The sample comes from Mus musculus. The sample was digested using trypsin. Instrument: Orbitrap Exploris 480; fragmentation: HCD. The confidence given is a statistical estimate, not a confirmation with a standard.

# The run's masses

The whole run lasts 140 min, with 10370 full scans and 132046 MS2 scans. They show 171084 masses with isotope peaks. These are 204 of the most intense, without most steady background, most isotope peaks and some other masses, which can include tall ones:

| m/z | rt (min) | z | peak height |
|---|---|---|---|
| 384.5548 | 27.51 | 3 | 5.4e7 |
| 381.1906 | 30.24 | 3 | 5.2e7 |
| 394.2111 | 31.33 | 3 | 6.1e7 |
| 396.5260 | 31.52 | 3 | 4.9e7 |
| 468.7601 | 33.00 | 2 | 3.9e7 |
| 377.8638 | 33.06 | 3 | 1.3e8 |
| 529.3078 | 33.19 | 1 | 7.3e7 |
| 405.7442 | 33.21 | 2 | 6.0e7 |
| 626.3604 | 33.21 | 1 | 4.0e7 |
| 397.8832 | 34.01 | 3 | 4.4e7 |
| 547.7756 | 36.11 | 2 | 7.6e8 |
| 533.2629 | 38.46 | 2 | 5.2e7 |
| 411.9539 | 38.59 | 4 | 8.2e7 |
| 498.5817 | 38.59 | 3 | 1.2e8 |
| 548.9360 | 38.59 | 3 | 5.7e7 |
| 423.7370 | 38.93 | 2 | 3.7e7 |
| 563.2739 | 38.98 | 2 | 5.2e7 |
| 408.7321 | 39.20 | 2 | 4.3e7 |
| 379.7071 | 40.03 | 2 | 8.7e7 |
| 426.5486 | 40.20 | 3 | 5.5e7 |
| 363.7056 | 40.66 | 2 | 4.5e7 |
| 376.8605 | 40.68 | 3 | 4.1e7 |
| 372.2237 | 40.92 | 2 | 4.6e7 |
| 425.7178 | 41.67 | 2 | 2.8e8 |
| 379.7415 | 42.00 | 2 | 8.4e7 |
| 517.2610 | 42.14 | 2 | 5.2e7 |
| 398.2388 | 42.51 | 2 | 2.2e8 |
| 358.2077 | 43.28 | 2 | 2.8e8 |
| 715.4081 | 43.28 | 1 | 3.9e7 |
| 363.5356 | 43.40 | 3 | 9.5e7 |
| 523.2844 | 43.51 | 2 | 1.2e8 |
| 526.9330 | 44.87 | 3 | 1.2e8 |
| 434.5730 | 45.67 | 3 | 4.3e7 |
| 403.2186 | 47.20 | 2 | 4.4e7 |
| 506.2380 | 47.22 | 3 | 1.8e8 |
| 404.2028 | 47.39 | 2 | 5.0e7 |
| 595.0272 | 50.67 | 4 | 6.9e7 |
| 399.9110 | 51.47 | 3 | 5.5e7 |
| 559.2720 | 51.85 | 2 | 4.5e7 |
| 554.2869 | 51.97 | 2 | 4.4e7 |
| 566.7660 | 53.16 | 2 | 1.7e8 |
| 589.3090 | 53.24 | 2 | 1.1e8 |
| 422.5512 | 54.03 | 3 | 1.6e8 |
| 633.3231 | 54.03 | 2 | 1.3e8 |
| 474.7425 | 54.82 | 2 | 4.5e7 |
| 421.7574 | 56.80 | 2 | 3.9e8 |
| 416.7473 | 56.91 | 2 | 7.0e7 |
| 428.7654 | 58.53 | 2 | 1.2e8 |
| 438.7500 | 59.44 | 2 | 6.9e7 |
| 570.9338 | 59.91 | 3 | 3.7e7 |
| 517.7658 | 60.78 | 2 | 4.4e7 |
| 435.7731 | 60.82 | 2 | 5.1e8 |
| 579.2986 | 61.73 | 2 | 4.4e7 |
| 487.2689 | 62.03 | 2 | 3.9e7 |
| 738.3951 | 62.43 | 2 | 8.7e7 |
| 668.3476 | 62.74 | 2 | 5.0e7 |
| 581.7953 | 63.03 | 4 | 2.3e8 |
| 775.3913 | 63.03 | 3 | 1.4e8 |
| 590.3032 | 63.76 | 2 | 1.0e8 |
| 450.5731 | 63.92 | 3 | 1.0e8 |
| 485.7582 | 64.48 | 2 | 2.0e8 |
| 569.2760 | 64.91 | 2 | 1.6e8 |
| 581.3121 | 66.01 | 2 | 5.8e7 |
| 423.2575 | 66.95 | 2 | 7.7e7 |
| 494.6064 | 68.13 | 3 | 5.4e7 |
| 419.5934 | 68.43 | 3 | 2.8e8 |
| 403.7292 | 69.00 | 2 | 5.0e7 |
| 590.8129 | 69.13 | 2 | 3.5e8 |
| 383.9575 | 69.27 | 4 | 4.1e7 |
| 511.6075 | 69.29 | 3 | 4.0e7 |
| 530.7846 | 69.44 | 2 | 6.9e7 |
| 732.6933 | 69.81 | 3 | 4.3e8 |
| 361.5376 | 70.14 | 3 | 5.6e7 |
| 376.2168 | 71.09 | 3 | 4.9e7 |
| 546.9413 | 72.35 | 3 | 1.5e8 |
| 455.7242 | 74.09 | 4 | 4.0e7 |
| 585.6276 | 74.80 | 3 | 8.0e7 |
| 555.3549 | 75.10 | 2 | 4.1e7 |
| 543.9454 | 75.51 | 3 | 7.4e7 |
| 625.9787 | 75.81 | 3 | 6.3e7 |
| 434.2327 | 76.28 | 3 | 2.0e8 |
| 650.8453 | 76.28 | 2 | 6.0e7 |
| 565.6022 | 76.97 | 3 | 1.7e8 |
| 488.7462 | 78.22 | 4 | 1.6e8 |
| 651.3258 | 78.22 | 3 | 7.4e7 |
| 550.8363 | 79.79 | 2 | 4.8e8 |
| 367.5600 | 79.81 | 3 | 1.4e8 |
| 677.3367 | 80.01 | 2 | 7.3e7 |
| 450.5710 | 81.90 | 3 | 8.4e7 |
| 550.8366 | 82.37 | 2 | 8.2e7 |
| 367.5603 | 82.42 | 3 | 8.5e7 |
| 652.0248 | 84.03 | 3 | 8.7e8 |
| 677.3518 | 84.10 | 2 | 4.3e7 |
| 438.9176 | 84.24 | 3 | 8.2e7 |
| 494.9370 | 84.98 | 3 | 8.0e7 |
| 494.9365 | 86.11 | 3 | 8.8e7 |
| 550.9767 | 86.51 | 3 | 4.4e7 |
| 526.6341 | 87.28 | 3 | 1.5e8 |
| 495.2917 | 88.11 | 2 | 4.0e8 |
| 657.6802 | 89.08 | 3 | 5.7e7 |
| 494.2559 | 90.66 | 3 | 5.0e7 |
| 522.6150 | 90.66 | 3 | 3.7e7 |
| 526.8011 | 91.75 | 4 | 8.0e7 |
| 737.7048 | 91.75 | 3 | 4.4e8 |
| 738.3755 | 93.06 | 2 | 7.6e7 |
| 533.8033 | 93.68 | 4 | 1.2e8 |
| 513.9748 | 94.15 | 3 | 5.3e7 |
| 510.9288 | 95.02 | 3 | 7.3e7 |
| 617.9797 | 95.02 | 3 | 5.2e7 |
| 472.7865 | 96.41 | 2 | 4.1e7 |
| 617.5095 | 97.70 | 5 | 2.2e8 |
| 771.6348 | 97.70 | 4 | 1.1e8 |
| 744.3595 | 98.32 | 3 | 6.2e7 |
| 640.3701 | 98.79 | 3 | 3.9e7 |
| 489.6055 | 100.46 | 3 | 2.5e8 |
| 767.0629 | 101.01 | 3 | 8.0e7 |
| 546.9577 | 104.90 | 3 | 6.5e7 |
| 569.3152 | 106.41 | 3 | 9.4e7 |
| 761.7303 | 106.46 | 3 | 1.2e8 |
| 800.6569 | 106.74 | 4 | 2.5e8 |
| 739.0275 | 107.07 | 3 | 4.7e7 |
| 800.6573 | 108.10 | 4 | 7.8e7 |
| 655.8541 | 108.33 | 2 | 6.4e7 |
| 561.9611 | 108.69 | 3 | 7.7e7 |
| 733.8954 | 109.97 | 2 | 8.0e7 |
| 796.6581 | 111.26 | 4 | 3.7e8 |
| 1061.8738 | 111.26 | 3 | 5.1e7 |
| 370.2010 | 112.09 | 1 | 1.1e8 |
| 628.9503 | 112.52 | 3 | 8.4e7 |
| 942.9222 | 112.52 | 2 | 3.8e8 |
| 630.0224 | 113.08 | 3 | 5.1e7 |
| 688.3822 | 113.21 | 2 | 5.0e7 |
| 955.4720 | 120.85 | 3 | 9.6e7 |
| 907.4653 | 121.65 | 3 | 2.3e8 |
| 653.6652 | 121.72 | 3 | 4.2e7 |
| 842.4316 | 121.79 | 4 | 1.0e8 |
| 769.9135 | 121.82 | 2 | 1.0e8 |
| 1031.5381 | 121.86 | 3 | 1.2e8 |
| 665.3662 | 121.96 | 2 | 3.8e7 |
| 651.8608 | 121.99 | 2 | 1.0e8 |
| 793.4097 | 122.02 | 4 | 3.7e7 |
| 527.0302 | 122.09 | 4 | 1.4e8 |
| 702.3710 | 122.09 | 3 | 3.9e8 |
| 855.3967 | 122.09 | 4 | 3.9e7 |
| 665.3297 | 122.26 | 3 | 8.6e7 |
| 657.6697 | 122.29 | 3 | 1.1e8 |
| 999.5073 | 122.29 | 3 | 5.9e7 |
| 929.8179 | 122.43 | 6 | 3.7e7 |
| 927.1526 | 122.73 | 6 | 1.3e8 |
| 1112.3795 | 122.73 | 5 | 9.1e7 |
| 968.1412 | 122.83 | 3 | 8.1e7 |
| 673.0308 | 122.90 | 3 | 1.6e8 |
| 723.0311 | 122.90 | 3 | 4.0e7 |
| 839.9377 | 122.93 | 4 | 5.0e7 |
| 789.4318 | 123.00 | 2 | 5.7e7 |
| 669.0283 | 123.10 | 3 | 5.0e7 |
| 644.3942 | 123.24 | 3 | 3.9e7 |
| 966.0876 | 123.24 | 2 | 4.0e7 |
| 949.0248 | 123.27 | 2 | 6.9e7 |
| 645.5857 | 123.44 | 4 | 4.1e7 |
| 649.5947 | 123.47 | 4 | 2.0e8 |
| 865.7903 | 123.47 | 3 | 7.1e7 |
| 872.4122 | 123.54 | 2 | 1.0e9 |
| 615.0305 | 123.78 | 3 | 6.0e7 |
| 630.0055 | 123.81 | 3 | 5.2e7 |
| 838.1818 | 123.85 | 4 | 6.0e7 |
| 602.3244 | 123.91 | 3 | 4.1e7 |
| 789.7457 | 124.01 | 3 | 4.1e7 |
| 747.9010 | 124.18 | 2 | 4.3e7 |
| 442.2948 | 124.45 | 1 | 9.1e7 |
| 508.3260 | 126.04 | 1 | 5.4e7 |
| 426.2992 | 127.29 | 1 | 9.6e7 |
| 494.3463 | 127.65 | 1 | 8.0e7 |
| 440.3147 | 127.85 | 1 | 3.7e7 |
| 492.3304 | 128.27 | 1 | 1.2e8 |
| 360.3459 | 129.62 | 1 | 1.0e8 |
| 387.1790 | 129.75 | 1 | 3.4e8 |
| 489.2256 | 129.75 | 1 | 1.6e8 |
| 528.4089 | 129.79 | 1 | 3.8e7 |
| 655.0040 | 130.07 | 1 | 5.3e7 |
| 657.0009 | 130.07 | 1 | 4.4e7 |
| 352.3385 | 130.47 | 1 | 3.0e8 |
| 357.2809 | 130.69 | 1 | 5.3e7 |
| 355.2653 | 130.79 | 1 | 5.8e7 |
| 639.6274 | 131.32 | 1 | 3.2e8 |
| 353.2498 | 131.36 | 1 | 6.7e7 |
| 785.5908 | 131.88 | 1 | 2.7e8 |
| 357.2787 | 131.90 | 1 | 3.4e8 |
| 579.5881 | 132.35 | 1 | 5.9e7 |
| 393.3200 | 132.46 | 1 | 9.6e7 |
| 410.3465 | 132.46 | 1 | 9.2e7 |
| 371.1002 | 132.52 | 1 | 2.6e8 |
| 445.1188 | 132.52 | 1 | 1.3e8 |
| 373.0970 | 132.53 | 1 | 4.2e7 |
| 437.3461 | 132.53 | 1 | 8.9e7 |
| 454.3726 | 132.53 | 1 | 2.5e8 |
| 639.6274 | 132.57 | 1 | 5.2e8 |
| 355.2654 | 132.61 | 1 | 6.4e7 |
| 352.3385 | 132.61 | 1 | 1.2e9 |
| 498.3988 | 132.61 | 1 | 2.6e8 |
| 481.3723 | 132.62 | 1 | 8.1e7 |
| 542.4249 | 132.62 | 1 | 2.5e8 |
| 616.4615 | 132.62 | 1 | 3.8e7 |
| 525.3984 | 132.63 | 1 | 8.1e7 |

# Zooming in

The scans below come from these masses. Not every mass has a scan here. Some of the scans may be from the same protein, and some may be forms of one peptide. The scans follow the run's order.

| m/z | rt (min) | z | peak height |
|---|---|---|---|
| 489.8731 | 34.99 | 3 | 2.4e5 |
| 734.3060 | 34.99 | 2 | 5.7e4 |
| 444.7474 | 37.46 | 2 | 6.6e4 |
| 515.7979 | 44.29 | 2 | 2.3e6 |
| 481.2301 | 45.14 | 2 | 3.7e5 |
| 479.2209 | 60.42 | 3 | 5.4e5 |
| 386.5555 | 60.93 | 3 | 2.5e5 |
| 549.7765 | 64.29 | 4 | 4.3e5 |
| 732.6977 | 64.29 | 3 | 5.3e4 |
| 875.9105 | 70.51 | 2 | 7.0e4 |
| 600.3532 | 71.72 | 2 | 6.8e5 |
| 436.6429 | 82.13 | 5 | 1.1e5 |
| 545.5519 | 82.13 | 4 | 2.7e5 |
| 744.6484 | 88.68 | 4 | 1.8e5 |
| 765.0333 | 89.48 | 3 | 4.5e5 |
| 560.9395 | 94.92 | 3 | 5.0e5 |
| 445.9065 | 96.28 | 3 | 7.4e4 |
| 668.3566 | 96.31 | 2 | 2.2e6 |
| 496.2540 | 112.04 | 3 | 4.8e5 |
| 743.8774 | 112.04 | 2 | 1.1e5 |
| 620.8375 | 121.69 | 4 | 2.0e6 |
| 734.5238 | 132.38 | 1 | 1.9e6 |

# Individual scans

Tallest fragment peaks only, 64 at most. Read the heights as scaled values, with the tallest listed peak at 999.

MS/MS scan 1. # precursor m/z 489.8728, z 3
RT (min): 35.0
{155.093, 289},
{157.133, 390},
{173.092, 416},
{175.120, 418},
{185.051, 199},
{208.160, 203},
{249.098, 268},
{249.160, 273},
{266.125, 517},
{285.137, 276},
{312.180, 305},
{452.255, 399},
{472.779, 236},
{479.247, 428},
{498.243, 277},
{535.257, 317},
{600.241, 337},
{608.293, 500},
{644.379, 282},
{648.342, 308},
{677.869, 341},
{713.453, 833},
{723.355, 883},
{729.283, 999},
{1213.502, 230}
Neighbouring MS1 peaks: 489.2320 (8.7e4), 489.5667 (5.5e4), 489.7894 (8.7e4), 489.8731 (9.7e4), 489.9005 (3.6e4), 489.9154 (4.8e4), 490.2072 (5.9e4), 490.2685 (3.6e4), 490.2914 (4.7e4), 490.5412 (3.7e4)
Shortlist:
#1 FHADEEMEGTSSK | probable, 90%
Protein: Phosphatidylinositol 3,4,5-trisphosphate-dependent Rac exchanger 1 protein (Prex1, Q69ZK0)
Explained peaks: 285.137 (b2); 479.247 (y5); 600.241 (b5); 608.293 (y6); 729.283 (b6)

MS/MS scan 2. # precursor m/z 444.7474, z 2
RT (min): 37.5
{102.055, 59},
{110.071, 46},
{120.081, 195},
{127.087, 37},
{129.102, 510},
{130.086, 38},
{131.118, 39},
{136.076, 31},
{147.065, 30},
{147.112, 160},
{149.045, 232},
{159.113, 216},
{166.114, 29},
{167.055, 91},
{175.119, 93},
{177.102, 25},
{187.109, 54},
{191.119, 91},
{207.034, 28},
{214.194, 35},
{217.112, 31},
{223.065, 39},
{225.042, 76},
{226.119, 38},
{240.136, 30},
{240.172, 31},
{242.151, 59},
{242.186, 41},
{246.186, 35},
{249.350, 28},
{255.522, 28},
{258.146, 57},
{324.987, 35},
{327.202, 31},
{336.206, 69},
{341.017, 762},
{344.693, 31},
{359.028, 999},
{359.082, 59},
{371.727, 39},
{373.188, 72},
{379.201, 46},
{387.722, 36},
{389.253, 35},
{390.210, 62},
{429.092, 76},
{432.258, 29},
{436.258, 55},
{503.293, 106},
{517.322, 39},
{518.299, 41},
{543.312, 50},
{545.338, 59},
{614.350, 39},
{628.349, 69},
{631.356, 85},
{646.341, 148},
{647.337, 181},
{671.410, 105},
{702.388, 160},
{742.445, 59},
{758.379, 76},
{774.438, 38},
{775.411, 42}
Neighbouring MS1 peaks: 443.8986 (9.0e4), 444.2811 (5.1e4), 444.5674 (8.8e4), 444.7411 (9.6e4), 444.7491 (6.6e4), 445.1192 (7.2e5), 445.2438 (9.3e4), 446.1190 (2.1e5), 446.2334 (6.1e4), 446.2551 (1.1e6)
Shortlist:
#1 SVAQLAGSR | probable, 90%
Protein: Pleckstrin homology domain-containing family O member 1 (Plekho1, Q9JIY0)
Explained peaks: 159.113 (a2); 175.119 (y1); 187.109 (b2); 240.136 (b3-H2O); 258.146 (b3); 373.188 (y4-NH3); 390.210 (y4); 503.293 (y5); 631.356 (y6); 702.388 (y7)

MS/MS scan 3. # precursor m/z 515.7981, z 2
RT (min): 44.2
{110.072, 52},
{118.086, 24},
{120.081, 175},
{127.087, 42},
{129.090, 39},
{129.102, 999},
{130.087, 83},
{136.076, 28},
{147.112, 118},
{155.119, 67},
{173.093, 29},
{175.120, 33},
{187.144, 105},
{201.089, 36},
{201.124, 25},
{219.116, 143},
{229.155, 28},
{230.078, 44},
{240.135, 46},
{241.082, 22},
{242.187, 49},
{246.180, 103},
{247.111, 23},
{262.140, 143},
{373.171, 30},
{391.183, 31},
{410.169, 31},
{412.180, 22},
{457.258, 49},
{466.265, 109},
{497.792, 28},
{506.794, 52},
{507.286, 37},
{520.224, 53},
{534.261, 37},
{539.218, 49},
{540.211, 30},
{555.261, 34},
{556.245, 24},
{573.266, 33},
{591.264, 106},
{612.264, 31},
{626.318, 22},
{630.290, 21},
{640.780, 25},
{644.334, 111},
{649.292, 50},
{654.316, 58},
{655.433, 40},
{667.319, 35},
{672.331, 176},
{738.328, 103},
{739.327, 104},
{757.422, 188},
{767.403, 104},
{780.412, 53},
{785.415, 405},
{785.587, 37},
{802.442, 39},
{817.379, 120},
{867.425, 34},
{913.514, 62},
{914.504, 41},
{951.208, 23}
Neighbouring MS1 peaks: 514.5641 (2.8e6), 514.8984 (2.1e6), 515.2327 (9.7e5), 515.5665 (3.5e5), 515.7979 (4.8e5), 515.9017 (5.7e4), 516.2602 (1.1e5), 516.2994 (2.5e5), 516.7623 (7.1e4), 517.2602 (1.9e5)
Shortlist: unknown

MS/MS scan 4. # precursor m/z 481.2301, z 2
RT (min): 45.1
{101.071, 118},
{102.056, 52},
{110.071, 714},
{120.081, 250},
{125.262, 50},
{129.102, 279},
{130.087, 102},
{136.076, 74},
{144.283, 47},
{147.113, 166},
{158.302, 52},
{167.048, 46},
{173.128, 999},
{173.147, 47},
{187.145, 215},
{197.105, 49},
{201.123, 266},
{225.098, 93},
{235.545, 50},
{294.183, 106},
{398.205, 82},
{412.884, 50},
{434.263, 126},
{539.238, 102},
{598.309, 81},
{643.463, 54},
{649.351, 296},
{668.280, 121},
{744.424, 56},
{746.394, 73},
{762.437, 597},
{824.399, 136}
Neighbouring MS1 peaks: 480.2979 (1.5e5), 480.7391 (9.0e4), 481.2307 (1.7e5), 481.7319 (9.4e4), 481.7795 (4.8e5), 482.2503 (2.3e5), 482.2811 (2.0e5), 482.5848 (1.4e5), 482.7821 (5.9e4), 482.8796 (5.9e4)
Shortlist:
#1 HSWQEFK | secure, 99%
Protein: Phosphatidylinositol 3,4,5-trisphosphate-dependent Rac exchanger 1 protein (Prex1, Q69ZK0)
Explained peaks: 101.071 (Q immonium); 102.056 (E immonium); 110.071 (H immonium); 120.081 (F immonium); 129.102 (y1-H2O); 130.087 (y1-NH3); 147.113 (y1); 197.105 (a2); 225.098 (b2); 294.183 (y2); 539.238 (b4); 668.280 (b5); 824.399 (y6)

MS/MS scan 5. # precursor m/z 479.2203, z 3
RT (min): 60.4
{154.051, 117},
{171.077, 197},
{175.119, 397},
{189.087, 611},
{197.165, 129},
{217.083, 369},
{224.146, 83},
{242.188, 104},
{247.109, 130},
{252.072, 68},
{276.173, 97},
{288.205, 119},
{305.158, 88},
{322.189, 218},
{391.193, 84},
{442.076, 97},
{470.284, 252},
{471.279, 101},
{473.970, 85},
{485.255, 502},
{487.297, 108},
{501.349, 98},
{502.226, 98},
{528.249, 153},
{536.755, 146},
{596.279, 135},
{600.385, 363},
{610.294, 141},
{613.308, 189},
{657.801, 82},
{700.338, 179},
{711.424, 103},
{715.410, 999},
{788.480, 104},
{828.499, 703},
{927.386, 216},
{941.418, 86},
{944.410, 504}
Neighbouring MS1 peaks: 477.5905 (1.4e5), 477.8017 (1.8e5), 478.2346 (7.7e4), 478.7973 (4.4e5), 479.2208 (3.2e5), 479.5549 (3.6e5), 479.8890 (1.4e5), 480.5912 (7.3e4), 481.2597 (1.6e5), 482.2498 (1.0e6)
Shortlist:
#1 SEFKDESQYFR | secure, 99%
Protein: Phosphatidylinositol 3,4,5-trisphosphate-dependent Rac exchanger 1 protein (Prex1, Q69ZK0)
Explained peaks: 175.119 (y1); 189.087 (a2); 217.083 (b2); 305.158 (y2-NH3); 322.189 (y2); 485.255 (y3); 528.249 (y8-NH3^2); 536.755 (y8^2); 596.279 (y4-NH3); 610.294 (y9^2); 613.308 (y4); 700.338 (y5); 927.386 (y7-NH3); 944.410 (y7)

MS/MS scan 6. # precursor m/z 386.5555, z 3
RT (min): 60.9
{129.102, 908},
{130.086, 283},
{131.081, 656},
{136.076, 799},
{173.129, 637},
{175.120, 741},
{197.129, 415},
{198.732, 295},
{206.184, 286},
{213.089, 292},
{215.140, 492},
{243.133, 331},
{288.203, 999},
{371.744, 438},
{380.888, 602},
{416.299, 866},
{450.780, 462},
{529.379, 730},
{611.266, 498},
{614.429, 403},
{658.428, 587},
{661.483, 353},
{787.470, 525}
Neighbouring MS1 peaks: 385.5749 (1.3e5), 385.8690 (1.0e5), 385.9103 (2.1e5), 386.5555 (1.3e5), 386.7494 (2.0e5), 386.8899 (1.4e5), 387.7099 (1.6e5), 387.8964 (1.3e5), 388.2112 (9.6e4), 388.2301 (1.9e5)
Shortlist:
#1 QELEELKIR | secure, 99%
Protein: Phosphoinositide 3-kinase regulatory subunit 4 (Pik3r4, Q8VD65)
Explained peaks: 175.120 (y1); 215.140 (int(EL-CO)); 243.133 (int(EL)); 288.203 (y2); 416.299 (y3); 450.780 (y7^2); 529.379 (y4); 611.266 (b5-H2O); 658.428 (y5); 787.470 (y6)

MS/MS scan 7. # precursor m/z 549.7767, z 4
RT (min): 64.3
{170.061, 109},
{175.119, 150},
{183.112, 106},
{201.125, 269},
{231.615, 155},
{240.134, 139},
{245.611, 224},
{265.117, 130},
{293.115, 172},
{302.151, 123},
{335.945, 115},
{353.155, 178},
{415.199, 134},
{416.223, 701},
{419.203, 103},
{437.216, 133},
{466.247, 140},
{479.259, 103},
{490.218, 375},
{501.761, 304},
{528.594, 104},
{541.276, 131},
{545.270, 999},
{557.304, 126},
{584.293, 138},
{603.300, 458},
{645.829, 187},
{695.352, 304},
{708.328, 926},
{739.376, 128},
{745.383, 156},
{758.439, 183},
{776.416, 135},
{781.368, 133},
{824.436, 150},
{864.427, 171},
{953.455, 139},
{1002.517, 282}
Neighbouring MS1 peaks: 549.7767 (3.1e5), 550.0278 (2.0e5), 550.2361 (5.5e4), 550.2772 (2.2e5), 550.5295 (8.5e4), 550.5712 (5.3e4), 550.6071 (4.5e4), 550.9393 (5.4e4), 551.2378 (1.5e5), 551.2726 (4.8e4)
Shortlist:
#1 HSQHLPEKVEFGVYESGPR | secure, 99%
Protein: Phosphoinositide 3-kinase adapter protein 1 (Pik3ap1, Q9EQ32)
Explained peaks: 175.119 (y1); 245.611 (b4^2); 265.117 (int(YE-CO)); 293.115 (int(YE)); 302.151 (b5^2); 353.155 (b3); 415.199 (b7^2); 416.223 (y4); 490.218 (b4); 545.270 (y5); 584.293 (b10-H2O^2); 603.300 (b5); 695.352 (b12^2); 708.328 (y6); 864.427 (y8)

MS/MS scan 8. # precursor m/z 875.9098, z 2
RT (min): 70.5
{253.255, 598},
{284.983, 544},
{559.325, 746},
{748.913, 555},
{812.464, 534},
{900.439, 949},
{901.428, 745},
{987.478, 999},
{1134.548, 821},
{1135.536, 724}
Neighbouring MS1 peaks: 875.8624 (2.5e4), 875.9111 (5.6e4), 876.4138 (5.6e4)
Shortlist:
#1 VSTEAEFSPEDSPSIR | probable, 90%
Protein: Phosphoinositide 3-kinase adapter protein 1 (Pik3ap1, Q9EQ32)
Explained peaks: 559.325 (y5); 900.439 (y8); 987.478 (y9); 1134.548 (y10)

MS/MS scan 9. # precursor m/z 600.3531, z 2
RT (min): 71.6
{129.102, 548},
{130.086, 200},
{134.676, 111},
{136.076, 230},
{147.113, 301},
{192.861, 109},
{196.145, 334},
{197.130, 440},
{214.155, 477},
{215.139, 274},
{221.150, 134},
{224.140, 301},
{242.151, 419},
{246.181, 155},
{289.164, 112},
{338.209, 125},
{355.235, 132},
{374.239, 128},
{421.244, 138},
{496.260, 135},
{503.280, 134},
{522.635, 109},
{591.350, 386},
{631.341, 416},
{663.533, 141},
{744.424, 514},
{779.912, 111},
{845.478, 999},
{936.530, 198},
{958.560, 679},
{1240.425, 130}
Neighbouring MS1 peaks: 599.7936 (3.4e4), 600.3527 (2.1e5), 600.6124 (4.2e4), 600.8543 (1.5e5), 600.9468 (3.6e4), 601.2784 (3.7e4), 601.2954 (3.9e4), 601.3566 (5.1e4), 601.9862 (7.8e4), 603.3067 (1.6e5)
Shortlist:
#1 QLITLQEQVK | secure, 99%
Protein: Phosphoinositide 3-kinase adapter protein 1 (Pik3ap1, Q9EQ32)
Explained peaks: 129.102 (y1-H2O); 130.086 (y1-NH3); 147.113 (y1); 197.130 (int(IT-H2O)); 214.155 (a2); 215.139 (int(IT)); 224.140 (b2-H2O); 242.151 (b2); 246.181 (y2); 338.209 (b3-NH3); 355.235 (b3); 374.239 (y3); 503.280 (y4); 591.350 (prec-H2O^2); 631.341 (y5); 744.424 (y6); 845.478 (y7); 958.560 (y8)

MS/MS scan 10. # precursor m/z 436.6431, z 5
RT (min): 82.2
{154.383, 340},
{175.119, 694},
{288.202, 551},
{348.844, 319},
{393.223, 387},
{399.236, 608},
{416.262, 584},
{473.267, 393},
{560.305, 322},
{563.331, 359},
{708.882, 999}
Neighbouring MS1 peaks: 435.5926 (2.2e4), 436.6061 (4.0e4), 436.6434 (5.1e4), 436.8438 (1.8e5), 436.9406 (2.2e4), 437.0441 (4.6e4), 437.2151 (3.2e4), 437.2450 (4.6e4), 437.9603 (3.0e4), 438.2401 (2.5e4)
Shortlist:
#1 AKETIKVPDHPEALSFQIR | probable, 90%
Protein: Phosphatidylinositol 3,4,5-trisphosphate-dependent Rac exchanger 1 protein (Prex1, Q69ZK0)
Explained peaks: 175.119 (y1); 288.202 (y2); 399.236 (y3-NH3); 416.262 (y3); 473.267 (y8-H2O^2); 560.305 (b10^2); 563.331 (y4); 708.882 (b13^2)

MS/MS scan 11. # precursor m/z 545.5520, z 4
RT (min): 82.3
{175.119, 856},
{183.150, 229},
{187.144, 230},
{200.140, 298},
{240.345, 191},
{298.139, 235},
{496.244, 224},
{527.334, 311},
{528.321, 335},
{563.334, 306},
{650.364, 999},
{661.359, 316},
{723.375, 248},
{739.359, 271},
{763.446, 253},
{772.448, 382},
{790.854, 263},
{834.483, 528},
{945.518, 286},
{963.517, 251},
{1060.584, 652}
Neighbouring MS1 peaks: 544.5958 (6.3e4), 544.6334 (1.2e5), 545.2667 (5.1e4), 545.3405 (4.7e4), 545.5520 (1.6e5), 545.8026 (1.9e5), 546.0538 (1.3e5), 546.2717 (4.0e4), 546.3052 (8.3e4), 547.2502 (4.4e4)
Shortlist:
#1 AKETIKVPDHPEALSFQIR | probable, 90%
Protein: Phosphatidylinositol 3,4,5-trisphosphate-dependent Rac exchanger 1 protein (Prex1, Q69ZK0)
Explained peaks: 175.119 (y1); 200.140 (b2); 298.139 (int(PEA)); 563.334 (y4); 650.364 (y5); 763.446 (y6); 834.483 (y7); 945.518 (y8-H2O); 1060.584 (y9)

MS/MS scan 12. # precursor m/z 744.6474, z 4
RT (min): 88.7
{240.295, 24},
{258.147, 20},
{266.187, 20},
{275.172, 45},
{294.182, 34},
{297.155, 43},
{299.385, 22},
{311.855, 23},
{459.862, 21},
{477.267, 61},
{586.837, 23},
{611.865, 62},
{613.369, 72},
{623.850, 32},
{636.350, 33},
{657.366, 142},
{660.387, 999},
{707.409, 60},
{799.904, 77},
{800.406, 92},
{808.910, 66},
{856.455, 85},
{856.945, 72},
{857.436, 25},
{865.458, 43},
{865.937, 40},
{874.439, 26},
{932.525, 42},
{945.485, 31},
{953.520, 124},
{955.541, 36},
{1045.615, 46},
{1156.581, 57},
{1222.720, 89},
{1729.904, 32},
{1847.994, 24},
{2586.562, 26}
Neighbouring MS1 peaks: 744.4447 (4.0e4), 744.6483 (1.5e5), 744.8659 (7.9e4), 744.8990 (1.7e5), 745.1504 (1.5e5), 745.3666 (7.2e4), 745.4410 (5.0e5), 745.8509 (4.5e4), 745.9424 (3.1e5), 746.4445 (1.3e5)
Shortlist:
#1 DTAPARPLHLQAEESLPPVPAQPGQLSR | uncertain, 60%
#2 other | uncertain, 40%
Protein: Pleckstrin homology domain-containing family O member 1 (Plekho1, Q9JIY0), if the peptide is right
Explained peaks: 294.182 (int(PPV)); 297.155 (int(PAQ)); 477.267 (y9^2); 623.850 (y12^2); 636.350 (b12^2); 657.366 (y6); 660.387 (int(PLHLQA)); 799.904 (b15-H2O^2); 800.406 (b15-NH3^2); 808.910 (b15^2); 856.455 (y8); 856.945 (b16-NH3^2); 865.458 (b16^2); 953.520 (y9); 1729.904 (b16)

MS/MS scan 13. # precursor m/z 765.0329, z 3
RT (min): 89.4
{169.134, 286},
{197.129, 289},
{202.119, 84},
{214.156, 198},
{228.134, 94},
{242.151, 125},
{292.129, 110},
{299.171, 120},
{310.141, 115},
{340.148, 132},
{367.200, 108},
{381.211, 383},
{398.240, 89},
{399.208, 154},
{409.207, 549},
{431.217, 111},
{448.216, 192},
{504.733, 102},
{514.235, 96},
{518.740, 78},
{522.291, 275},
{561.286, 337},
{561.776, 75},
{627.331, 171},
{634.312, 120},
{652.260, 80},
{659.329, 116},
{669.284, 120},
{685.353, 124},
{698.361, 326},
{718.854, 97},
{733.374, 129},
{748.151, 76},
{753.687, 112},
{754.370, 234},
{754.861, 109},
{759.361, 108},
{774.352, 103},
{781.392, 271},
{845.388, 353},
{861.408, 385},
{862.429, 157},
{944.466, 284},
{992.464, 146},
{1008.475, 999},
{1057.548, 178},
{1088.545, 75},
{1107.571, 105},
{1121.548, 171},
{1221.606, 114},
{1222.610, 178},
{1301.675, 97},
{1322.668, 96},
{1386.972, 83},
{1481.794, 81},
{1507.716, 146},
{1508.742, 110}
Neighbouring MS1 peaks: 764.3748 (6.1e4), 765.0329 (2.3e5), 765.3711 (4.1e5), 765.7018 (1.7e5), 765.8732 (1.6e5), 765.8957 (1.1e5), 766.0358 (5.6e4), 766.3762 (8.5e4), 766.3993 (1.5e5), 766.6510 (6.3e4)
Shortlist:
#1 QLDENSVANTNVFYHIEGSR | secure, 99%
Protein: Phosphatidylinositol 3,4,5-trisphosphate-dependent Rac exchanger 1 protein (Prex1, Q69ZK0)
Explained peaks: 214.156 (a2); 242.151 (b2); 340.148 (b3-NH3); 431.217 (y7^2); 448.216 (y4); 561.286 (int(FYHI)); 669.284 (b6-H2O); 698.361 (y6); 718.854 (y12^2); 754.370 (y13^2); 759.361 (prec-NH3^3); 861.408 (y7); 1008.475 (y8); 1107.571 (y9); 1221.606 (y10); 1322.668 (y11); 1507.716 (y13)

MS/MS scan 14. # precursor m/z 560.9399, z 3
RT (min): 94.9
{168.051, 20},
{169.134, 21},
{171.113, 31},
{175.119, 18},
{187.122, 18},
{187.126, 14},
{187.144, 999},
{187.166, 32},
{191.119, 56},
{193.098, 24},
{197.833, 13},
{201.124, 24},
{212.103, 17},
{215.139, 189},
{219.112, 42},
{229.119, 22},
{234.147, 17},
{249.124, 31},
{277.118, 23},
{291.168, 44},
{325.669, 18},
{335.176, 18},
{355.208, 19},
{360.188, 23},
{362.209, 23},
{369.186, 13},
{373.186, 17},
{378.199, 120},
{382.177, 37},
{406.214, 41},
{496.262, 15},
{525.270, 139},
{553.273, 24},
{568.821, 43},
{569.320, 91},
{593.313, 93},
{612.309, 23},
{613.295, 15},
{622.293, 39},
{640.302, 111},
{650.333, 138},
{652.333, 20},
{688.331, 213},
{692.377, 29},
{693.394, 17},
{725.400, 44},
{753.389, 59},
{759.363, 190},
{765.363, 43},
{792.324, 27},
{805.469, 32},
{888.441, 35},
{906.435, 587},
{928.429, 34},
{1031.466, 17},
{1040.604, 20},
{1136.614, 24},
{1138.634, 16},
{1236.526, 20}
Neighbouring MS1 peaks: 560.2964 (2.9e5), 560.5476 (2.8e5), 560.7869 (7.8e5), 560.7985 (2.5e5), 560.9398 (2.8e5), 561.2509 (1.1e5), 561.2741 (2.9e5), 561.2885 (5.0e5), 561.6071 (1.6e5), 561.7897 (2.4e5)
Shortlist:
#1 DRPPSSIYDPFAGMK | probable, 90%
Protein: Phosphoinositide 3-kinase adapter protein 1 (Pik3ap1, Q9EQ32)
Explained peaks: 325.669 (y6^2); 335.176 (y3); 369.186 (b3); 406.214 (y4); 553.273 (b5); 612.309 (a6); 622.293 (b6-H2O); 640.302 (b6); 650.333 (y6); 725.400 (a7); 753.389 (b7); 765.363 (y7); 928.429 (y8); 1031.466 (b9)
Likely interfering peptide: TIFAYFSGSK [z=2] - 215.139 (b2); 234.147 (y2); 291.168 (y3); 362.209 (b3); 378.199 (y4); 525.270 (y5); 688.331 (y6); 759.363 (y7); 906.435 (y8)

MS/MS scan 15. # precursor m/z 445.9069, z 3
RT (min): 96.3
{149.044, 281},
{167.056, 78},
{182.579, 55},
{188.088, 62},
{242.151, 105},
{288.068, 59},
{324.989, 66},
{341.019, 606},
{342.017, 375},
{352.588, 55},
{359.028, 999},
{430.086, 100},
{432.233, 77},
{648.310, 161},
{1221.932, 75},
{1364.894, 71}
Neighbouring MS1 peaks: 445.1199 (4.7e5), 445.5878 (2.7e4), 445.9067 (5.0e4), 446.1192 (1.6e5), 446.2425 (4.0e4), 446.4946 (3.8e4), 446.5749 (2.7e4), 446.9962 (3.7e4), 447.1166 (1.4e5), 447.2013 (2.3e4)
Shortlist:
#1 LQYAVISEAWR | probable, 90%
Protein: Lambda-crystallin homolog (Cryl1, Q99KP3)
Explained peaks: 242.151 (b2); 432.233 (y3); 648.310 (y5)

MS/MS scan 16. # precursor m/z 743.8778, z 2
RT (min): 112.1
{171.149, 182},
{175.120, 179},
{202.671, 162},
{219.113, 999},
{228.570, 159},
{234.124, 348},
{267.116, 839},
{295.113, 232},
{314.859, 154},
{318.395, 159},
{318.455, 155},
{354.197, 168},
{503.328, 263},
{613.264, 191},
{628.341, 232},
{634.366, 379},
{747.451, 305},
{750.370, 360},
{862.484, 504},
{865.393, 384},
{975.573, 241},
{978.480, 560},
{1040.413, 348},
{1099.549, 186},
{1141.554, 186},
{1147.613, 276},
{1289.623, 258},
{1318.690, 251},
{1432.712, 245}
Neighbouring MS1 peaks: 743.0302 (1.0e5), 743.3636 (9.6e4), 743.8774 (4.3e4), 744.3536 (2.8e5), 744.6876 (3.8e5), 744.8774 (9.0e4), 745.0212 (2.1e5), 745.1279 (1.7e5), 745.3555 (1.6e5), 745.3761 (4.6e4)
Shortlist:
#1 VVFYLDGFHFSR | probable, 90%
Protein: Phosphatidylinositol 3,4,5-trisphosphate-dependent Rac exchanger 1 protein (Prex1, Q69ZK0)
Explained peaks: 171.149 (a2); 175.120 (y1); 750.370 (y6); 865.393 (y7); 978.480 (y8); 1141.554 (y9)

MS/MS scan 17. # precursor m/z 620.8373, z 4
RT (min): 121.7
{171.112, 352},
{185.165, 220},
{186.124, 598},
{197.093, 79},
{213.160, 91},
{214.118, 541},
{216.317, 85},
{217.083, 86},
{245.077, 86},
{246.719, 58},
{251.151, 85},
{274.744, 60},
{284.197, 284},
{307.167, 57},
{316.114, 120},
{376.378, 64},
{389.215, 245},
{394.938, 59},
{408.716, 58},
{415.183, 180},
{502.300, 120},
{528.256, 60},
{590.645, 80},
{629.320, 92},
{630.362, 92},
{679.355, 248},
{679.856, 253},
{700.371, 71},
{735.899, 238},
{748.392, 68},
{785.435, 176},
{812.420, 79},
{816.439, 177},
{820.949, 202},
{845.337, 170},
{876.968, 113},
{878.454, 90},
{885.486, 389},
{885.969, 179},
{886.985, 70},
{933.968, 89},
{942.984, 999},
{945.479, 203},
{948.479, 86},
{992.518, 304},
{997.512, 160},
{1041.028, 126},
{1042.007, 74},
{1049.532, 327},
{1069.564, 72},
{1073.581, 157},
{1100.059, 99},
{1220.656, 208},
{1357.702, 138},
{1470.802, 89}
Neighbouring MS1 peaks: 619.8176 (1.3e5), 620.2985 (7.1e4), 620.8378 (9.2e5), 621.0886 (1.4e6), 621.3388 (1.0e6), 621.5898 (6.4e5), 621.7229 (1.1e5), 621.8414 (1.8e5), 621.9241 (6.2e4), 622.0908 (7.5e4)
Shortlist:
#1 LGIVNVDEAVLHFKEWQLNQK | secure, 99%
Protein: Phosphoinositide 3-kinase adapter protein 1 (Pik3ap1, Q9EQ32)
Explained peaks: 171.112 (b2); 185.165 (int(IV-CO)); 186.124 (int(VN-CO)); 213.160 (int(IV)); 214.118 (int(VN)); 217.083 (int(DE-CO)); 245.077 (int(DE)); 251.151 (int(LH)); 284.197 (b3); 307.167 (y5-NH3^2); 316.114 (int(DEA)); 389.215 (y3); 408.716 (y6^2); 415.183 (int(VDEA)); 502.300 (y4); 590.645 (y14^3); 630.362 (y5); 679.355 (y10^2); 679.856 (y10^2 isotope); 735.899 (y11^2); 785.435 (y12^2); 816.439 (y6); 820.949 (y13^2); 876.968 (y14-NH3^2); 885.486 (y14^2); 933.968 (y15-H2O^2); 942.984 (y15^2); 945.479 (y7); 992.518 (y16^2); 1041.028 (y17-NH3^2); 1049.532 (y17^2); 1073.581 (y8); 1220.656 (y9); 1357.702 (y10); 1470.802 (y11)

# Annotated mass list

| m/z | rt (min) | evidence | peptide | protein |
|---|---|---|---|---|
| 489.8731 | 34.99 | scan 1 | FHADEEMEGTSSK | Prex1 |
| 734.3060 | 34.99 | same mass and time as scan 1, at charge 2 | FHADEEMEGTSSK | Prex1 |
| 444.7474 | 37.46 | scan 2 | SVAQLAGSR | Plekho1 |
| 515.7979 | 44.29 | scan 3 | unknown | - |
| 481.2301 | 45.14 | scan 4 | HSWQEFK | Prex1 |
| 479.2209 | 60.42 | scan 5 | SEFKDESQYFR | Prex1 |
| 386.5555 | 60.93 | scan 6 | QELEELKIR | Pik3r4 |
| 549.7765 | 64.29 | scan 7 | HSQHLPEKVEFGVYESGPR | Pik3ap1 |
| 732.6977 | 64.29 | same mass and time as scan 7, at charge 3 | HSQHLPEKVEFGVYESGPR | Pik3ap1 |
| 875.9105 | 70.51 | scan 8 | VSTEAEFSPEDSPSIR | Pik3ap1 |
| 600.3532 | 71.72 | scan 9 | QLITLQEQVK | Pik3ap1 |
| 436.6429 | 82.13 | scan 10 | AKETIKVPDHPEALSFQIR | Prex1 |
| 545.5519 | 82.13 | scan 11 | AKETIKVPDHPEALSFQIR | Prex1 |
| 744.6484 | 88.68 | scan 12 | DTAPARPLHLQAEESLPPVPAQPGQLSR (uncertain) | Plekho1, if the peptide is right |
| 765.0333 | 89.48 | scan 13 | QLDENSVANTNVFYHIEGSR | Prex1 |
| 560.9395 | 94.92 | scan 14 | DRPPSSIYDPFAGMK | Pik3ap1 |
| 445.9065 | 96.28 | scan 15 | LQYAVISEAWR | Cryl1 |
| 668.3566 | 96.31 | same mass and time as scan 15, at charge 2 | LQYAVISEAWR | Cryl1 |
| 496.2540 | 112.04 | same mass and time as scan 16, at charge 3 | VVFYLDGFHFSR | Prex1 |
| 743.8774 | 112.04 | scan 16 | VVFYLDGFHFSR | Prex1 |
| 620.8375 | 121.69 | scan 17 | LGIVNVDEAVLHFKEWQLNQK | Pik3ap1 |
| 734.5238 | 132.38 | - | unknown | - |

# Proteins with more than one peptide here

- Scans 1, 4, 5, 10, 11, 13 and 16: 6 peptides of Phosphatidylinositol 3,4,5-trisphosphate-dependent Rac exchanger 1 protein (Prex1, Q69ZK0). These scans cover residues 579-602, 701-719, 1246-1252, 1406-1425 and 1430-1441 of its 1650 residues.
- Scans 7, 8, 9, 14 and 17: 5 peptides of Phosphoinositide 3-kinase adapter protein 1 (Pik3ap1, Q9EQ32). These scans cover residues 207-222, 587-601, 607-637 and 681-699 of its 811 residues.